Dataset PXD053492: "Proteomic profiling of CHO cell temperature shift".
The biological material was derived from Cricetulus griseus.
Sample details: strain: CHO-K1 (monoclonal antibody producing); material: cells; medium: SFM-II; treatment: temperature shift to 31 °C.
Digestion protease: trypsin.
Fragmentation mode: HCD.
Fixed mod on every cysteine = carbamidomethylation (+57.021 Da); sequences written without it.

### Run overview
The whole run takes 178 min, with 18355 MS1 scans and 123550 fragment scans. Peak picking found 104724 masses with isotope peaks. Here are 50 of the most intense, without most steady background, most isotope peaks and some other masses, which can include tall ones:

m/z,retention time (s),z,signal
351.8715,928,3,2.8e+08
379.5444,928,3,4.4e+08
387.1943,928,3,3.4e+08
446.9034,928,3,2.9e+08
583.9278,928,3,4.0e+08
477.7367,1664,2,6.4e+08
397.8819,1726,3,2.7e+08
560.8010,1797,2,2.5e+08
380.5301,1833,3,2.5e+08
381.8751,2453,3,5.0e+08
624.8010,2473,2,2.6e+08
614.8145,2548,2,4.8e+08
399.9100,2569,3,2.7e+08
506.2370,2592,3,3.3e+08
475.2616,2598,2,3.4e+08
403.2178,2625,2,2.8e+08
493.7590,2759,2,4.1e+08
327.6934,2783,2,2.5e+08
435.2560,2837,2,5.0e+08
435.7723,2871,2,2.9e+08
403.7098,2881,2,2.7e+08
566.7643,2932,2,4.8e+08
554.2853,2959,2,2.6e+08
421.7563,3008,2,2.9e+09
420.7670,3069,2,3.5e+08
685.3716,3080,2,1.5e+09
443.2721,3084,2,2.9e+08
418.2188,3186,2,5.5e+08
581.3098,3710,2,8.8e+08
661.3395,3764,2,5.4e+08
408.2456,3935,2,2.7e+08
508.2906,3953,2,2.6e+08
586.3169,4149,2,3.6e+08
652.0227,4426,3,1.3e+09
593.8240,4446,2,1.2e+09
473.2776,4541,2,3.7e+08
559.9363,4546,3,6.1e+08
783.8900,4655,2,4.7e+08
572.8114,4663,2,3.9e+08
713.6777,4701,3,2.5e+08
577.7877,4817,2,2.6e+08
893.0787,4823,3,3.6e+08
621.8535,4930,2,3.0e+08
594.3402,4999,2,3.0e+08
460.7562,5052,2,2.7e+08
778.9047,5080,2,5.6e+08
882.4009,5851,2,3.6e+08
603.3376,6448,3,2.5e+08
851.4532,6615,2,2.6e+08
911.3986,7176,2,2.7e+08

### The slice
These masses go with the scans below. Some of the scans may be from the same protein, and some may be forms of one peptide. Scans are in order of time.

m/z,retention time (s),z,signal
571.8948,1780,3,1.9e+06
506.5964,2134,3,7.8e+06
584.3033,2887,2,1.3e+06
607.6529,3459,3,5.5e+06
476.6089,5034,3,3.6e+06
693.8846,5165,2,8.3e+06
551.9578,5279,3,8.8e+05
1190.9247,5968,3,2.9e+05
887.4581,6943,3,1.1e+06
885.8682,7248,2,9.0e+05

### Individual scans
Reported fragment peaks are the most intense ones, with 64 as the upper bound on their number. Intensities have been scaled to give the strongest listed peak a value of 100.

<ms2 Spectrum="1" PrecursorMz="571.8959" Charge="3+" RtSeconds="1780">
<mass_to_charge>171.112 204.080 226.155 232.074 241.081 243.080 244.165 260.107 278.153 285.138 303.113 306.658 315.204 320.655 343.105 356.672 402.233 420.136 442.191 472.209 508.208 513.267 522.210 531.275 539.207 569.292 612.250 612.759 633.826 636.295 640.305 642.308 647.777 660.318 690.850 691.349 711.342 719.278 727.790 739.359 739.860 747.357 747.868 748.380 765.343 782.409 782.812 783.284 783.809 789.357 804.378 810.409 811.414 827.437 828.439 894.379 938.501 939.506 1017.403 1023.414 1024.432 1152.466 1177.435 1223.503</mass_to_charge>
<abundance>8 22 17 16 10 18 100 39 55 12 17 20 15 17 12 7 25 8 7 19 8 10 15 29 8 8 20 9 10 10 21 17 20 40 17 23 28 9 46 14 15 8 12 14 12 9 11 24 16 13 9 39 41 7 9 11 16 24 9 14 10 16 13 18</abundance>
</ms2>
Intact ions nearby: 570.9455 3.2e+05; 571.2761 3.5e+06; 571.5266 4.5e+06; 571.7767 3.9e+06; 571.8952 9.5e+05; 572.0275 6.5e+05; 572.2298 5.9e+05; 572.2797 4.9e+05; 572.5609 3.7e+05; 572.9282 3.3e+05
Fragment ions: 278.153 -> y2 +MK, 508.208 -> y4 +DD, 636.295 -> y5 +K, 765.343 -> y6 +E, 894.379 -> y7 +E, 1023.414 -> y8 +E, 1152.466 -> y9 +E, 1223.503 -> y10 +A, 612.250 -> y10^2, 647.777 -> y11^2 +A, 727.790 -> y12^2 +C, 260.107 -> b2 +MQ, 420.136 -> b3 +C, 719.278 -> y12-NH3^2, 782.812 -> y13-H2O^2, 243.080 -> b2-NH3, 303.113 -> internal-CAA
Match: MQCAAEEEEKDDMK
Chance of being right: 99%
Apparently also in the isolation window: ADREPAAVKPTENNEEESAPK/4 at m/z 571.28, with 244.165 -> y2, 315.204 -> y3, 402.233 -> y4, 531.275 -> y5, 640.305 -> b6, 660.318 -> y6, 711.342 -> b7, 789.357 -> y7, 810.409 -> b8, 938.501 -> b9

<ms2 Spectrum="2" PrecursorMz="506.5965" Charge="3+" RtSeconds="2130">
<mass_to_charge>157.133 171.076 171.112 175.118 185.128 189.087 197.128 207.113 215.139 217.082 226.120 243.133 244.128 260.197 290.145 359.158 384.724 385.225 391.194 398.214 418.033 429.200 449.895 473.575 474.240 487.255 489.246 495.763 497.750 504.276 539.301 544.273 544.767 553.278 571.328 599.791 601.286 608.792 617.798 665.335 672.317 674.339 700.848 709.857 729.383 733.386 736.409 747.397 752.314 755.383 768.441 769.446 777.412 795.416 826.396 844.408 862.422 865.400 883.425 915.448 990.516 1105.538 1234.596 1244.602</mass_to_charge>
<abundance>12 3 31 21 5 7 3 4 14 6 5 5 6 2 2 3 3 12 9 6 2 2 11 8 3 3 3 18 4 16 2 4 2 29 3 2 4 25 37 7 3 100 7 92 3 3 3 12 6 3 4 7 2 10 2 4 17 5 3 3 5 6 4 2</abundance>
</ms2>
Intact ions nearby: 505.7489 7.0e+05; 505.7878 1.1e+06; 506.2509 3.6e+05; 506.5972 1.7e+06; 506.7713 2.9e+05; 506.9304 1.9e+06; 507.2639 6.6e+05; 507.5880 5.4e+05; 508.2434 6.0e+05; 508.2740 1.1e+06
Fragment ions: 175.118 -> y1 +R, 290.145 -> y2 +D, 391.194 -> y3 +T, 504.276 -> y4 +L, 747.397 -> y6 +KD, 862.422 -> y7 +D, 990.516 -> y8 +K, 495.763 -> y8^2, 1105.538 -> y9 +D, 553.278 -> y9^2, 1234.596 -> y10 +E, 617.798 -> y10^2, 674.339 -> y11^2 +L, 449.895 -> y11^3, 709.857 -> y12^2 +A, 473.575 -> y12^3, 171.112 -> b2 +VA, 487.255 -> y4-NH3, 244.128 -> y4-NH3^2, 601.286 -> y5-H2O, 729.383 -> y6-H2O, 844.408 -> y7-H2O, 544.273 -> y9-H2O^2, 544.767 -> y9-NH3^2, 608.792 -> y10-H2O^2, 665.335 -> y11-H2O^2, 700.848 -> y12-H2O^2, 157.133 -> internal-AL-CO, 185.128 -> internal-AL, 189.087 -> internal-TD-CO, 197.128 -> internal-LT-H2O, 215.139 -> internal-LT, 217.082 -> internal-TD, 243.133 -> internal-LE, 359.158 -> internal-DKD, 429.200 -> internal-ALED
Match: VALEDKDKDLTDR
Chance of being right: 99%

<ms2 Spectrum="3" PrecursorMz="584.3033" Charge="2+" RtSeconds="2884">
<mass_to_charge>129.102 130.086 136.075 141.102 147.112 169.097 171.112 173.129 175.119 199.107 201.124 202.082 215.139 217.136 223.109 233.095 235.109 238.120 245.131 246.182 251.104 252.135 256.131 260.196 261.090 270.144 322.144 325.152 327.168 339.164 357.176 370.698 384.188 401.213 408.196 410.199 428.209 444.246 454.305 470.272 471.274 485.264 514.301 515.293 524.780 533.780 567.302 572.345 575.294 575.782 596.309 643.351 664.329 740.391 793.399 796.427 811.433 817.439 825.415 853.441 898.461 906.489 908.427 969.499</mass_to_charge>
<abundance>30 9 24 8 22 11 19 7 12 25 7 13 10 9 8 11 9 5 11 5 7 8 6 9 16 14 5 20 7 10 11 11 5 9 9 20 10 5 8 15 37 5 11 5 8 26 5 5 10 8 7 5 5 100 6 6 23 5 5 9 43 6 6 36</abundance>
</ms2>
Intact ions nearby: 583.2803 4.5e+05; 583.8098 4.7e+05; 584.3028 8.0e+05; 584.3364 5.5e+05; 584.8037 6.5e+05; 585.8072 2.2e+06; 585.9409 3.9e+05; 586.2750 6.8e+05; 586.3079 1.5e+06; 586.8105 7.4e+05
Fragment ions: 175.119 -> y1 +R, 401.213 -> y3 +PE, 514.301 -> y4 +L, 740.391 -> y6 +PE, 370.698 -> y6^2, 811.433 -> y7 +A, 898.461 -> y8 +S, 969.499 -> y9 +A, 533.780 -> y10^2 +P, 199.107 -> b2 +TP, 270.144 -> b3 +A, 357.176 -> b4 +S, 428.209 -> b5 +A, 384.188 -> y3-NH3, 524.780 -> y10-H2O^2, 252.135 -> b3-H2O, 339.164 -> b4-H2O, 410.199 -> b5-H2O, 171.112 -> a2, 575.294 -> precursor-H2O^2, 575.782 -> precursor-NH3^2, 141.102 -> internal-PA-CO, 169.097 -> internal-PA, 238.120 -> internal-PAS-H2O, 256.131 -> internal-PAS, 327.168 -> internal-PASA
Match: TPASAPELPER
Chance of being right: 99%

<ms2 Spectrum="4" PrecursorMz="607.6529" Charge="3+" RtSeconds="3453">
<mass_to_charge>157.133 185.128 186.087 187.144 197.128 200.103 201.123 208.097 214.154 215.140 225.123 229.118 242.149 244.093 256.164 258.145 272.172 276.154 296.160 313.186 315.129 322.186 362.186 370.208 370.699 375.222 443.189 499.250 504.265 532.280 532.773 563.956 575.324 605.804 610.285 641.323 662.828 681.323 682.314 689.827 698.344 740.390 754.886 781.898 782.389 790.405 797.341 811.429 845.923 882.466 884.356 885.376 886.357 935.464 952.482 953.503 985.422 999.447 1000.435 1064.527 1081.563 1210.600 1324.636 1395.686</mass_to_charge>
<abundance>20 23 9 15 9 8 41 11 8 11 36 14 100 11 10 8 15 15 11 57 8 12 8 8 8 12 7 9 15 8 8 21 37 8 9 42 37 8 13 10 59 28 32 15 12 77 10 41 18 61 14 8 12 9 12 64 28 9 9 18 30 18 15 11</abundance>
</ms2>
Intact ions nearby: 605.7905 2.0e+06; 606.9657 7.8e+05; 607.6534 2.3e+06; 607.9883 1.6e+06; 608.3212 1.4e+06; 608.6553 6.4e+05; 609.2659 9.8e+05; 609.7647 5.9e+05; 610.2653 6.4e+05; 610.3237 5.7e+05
Fragment ions: 276.154 -> y2 +EK, 375.222 -> y3 +V, 504.265 -> y4 +E, 641.323 -> y5 +H, 370.699 -> y6^2 +V, 811.429 -> y7 +A, 882.466 -> y8 +A, 953.503 -> y9 +A, 1210.600 -> y11 +EQ, 605.804 -> y11^2, 1324.636 -> y12 +N, 662.828 -> y12^2, 1395.686 -> y13 +A, 698.344 -> y13^2, 754.886 -> y14^2 +L, 790.405 -> y15^2 +A, 242.149 -> b2 +LQ, 313.186 -> b3 +A, 740.390 -> b7, 1081.563 -> b11, 258.145 -> y2-H2O, 362.186 -> y6-NH3^2, 532.280 -> y10-H2O^2, 532.773 -> y10-NH3^2, 689.827 -> y13-NH3^2, 781.898 -> y15-NH3^2, 845.923 -> y16-NH3^2, 225.123 -> b2-NH3, 296.160 -> b3-NH3, 1064.527 -> b11-NH3, 214.154 -> a2, 157.133 -> internal-AL-CO, 185.128 -> internal-AL, 186.087 -> internal-AN, 200.103 -> internal-QA, 201.123 -> internal-EV-CO, 229.118 -> internal-EV, 244.093 -> internal-NE, 256.164 -> internal-ALA, 315.129 -> internal-ANE, 370.208 -> internal-ALAN, 443.189 -> internal-ANEQ
Match: LQALANEQAAAVHEVEK
Chance of being right: 99%

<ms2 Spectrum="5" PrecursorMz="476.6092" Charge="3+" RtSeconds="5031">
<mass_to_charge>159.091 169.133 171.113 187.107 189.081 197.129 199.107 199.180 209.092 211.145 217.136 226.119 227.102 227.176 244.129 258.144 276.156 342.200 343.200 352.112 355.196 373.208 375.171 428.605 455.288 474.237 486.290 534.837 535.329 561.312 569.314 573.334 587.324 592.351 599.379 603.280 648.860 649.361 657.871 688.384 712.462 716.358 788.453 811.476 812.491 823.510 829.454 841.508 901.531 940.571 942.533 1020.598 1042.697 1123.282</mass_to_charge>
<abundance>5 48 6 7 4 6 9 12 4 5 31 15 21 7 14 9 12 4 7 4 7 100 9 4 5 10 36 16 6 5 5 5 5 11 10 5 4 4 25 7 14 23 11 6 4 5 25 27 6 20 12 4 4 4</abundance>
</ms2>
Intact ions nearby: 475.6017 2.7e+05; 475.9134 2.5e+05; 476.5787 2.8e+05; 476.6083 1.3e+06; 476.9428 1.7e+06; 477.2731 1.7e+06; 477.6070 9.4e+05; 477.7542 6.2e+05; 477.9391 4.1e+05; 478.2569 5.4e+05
Fragment ions: 276.156 -> y2 +EK, 373.208 -> y3 +P, 187.107 -> y3^2, 486.290 -> y4 +L, 599.379 -> y5 +L, 712.462 -> y6 +L, 841.508 -> y7 +E, 940.571 -> y8 +V, 534.837 -> y9^2 +K, 592.351 -> y10^2 +D, 657.871 -> y11^2 +M, 587.324 -> b5, 829.454 -> b7 +EL, 942.533 -> b8 +L, 258.144 -> y2-H2O, 355.196 -> y3-H2O, 648.860 -> y11-H2O^2, 649.361 -> y11-NH3^2, 569.314 -> b5-H2O, 217.136 -> a2, 199.107 -> internal-PE-CO, 199.180 -> internal-LL-CO, 209.092 -> internal-PE-H2O, 211.145 -> internal-LP, 227.102 -> internal-PE, 227.176 -> internal-LL, 244.129 -> internal-DK, 342.200 -> internal-VEL, 343.200 -> internal-DKV, 375.171 -> internal-MDK, 455.288 -> internal-VELL, 474.237 -> internal-MDKV
Match: LMDKVELLLPEK
Chance of being right: 99%

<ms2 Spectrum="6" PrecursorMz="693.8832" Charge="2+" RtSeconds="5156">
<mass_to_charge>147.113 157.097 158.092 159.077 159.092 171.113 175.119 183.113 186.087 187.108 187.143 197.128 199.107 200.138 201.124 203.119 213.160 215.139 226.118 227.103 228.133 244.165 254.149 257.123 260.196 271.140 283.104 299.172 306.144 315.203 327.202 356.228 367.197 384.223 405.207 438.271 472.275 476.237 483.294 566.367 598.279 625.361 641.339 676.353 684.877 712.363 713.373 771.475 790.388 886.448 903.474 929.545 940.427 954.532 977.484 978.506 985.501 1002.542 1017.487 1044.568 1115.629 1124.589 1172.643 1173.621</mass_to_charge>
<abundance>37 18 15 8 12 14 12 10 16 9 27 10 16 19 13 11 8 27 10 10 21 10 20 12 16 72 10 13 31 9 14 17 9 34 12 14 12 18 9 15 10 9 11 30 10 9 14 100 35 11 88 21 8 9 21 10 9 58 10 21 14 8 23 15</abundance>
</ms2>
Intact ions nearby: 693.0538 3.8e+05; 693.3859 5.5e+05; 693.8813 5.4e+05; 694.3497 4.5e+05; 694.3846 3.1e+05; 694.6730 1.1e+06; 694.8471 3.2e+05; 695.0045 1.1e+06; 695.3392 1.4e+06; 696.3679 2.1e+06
Fragment ions: 147.113 -> y1 +K, 260.196 -> y2 +L, 771.475 -> y7, 929.545 -> y9 +GT, 1044.568 -> y10 +D, 215.139 -> b2 +LT, 197.128 -> b2-H2O, 254.149 -> b3-H2O, 598.279 -> b7-H2O, 187.143 -> a2, 244.165 -> a3, 684.877 -> precursor-H2O^2
Match: LTGADGTPPGFLLK
Chance of being right: 98%
Apparently also in the isolation window: GVNLVLNSLAEEK/2 at m/z 693.38, with 157.097 -> b2, 271.140 -> b3, 384.223 -> b4, 476.237 -> y4, 483.294 -> b5, 676.353 -> y6, 790.388 -> y7, 903.474 -> y8, 1002.542 -> y9, 1115.629 -> y10

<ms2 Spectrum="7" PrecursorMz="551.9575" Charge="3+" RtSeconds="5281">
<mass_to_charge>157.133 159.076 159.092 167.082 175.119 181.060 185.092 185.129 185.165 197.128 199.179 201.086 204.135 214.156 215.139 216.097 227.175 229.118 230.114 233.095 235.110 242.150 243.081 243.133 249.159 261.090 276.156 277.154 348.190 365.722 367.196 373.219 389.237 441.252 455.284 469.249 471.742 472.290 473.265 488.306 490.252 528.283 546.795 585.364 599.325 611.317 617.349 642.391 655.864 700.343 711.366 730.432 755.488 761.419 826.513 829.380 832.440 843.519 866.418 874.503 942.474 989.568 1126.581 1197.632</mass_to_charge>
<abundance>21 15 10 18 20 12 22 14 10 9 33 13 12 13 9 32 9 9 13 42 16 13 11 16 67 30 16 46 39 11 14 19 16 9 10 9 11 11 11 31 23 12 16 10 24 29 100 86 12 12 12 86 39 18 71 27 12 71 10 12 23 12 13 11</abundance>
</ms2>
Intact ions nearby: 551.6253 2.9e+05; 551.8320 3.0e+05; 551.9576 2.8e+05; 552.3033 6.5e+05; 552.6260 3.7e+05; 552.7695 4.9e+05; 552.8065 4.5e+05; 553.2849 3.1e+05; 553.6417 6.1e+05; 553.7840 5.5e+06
Fragment ions: 204.135 -> y2 +GK, 700.343 -> y6, 829.380 -> y7 +E, 942.474 -> y8 +I, 471.742 -> y8^2, 1126.581 -> y10 +AL, 1197.632 -> y11 +A, 655.864 -> y12^2 +I, 216.097 -> b2 +SQ, 528.283 -> b5 +QIA, 599.325 -> b6 +A, 711.366 -> y13-NH3^2
Match: SQQIAALIEDHMIGK
Chance of being right: 90%

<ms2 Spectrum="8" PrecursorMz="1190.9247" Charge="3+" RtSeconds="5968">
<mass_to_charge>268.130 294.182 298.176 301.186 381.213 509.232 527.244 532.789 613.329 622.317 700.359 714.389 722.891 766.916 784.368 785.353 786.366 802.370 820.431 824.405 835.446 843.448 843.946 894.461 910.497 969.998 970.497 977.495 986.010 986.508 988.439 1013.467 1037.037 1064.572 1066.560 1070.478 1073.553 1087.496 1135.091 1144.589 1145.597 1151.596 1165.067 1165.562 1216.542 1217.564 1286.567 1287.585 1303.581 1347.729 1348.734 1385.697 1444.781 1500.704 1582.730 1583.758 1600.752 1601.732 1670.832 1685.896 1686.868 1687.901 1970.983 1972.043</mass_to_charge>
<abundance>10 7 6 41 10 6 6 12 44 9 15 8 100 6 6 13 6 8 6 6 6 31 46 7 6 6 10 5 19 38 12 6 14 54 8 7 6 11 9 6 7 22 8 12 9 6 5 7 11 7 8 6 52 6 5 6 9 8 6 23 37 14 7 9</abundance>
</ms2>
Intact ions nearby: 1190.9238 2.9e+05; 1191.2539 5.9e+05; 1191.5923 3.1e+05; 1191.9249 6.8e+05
Fragment ions: 301.186 -> y3 +PGK, 613.329 -> y7, 700.359 -> y8 +S, 910.497 -> y10 +PL, 1064.572 -> y12 +PG, 532.789 -> y12^2, 1151.596 -> y13 +S, 1347.729 -> y15 +PV, 1444.781 -> y16 +P, 722.891 -> y16^2, 1685.896 -> y19 +PGS, 843.448 -> y19^2, 986.010 -> y22^2 +PST, 802.370 -> b8, 988.439 -> b10 +GE, 1087.496 -> b11 +V, 1216.542 -> b12 +E, 1303.581 -> b13 +S, 1600.752 -> b16 +PVT, 977.495 -> y22-NH3^2, 784.368 -> b8-H2O, 785.353 -> b8-NH3, 1070.478 -> b11-NH3, 1286.567 -> b13-NH3, 1582.730 -> b16-H2O, 294.182 -> internal-PPV, 298.176 -> internal-PVT, 381.213 -> internal-SPPV, 527.244 -> internal-PSTPGS, 843.946 -> y19^2 M+1, 986.508 -> y22^2 M+1, 1348.734 -> y15 M+1
Match: AMVADNSIGEVESPVTPSTPGSPPVSPGPLSPGGTPGK
Chance of being right: 90%

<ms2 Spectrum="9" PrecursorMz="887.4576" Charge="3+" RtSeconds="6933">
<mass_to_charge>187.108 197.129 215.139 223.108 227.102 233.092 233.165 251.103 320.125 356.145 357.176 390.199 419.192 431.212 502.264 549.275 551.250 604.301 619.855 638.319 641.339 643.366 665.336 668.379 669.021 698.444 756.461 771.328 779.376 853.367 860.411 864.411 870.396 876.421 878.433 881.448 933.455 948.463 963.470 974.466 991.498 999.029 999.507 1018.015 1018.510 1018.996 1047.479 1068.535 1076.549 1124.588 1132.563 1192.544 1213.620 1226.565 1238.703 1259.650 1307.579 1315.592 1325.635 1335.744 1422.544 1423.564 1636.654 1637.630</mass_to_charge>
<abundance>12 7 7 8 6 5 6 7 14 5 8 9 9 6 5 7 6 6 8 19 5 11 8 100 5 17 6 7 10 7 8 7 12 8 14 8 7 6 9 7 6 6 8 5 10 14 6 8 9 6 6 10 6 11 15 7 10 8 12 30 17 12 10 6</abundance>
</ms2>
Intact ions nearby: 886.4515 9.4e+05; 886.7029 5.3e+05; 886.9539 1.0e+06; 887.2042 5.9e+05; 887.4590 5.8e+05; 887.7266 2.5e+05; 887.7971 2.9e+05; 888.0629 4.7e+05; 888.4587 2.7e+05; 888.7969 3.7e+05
Fragment ions: 698.444 -> y6, 1238.703 -> y11, 619.855 -> y11^2, 1335.744 -> y12 +P, 668.379 -> y12^2, 771.328 -> b8, 870.396 -> b9 +V, 1226.565 -> b12 +QLD, 1325.635 -> b13 +V, 853.367 -> b9-NH3, 357.176 -> internal-QLD, 638.319 -> internal-PPQSLD
Match: QEGPSSQGVQLDVPPQSLDPEVLLK
Chance of being right: 90%

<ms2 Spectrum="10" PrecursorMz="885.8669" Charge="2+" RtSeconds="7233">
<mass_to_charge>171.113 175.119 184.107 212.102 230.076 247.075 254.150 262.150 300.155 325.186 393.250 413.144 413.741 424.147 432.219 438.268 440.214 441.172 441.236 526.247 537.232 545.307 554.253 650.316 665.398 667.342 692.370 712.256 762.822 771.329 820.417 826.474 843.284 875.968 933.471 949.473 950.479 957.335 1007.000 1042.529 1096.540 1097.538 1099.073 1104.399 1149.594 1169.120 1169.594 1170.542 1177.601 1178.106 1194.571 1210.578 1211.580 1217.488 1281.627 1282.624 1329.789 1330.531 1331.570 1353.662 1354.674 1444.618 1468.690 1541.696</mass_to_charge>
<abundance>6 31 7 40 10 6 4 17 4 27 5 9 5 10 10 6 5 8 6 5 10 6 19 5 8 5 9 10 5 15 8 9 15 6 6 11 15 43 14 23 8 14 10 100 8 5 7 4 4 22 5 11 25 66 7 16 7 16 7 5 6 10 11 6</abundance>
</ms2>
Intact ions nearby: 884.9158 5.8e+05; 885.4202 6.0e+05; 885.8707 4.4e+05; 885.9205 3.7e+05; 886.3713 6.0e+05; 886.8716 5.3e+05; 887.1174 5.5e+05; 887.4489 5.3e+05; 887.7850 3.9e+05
Fragment ions: no assignments
Match: none found

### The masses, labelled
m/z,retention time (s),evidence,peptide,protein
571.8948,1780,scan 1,MQCAAEEEEKDDMK,Llph
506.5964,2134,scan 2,VALEDKDKDLTDR,Ktn1
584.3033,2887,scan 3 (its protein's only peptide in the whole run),TPASAPELPER,EEF1AKMT4-ECE2 readthrough transcript protein (A0A9J7JP02) (rests on one peptide)
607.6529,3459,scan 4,LQALANEQAAAVHEVEK,Ktn1
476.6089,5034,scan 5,LMDKVELLLPEK,Mpc2
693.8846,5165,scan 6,LTGADGTPPGFLLK,Slc25a11
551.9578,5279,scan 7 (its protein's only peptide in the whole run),SQQIAALIEDHMIGK,Anks1a (rests on one peptide)
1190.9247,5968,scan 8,AMVADNSIGEVESPVTPSTPGSPPVSPGPLSPGGTPGK,RELT-like protein 1 isoform X4 (A0A9J7J865)
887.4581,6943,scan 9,QEGPSSQGVQLDVPPQSLDPEVLLK,Bcl2l13
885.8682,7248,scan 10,unknown,-

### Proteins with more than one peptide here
- Scans 2 and 4: 2 peptides of Kinectin 1 (Ktn1, A0A8C2MDD5). These scans cover residues 654-670 and 881-893 of its 1350 residues.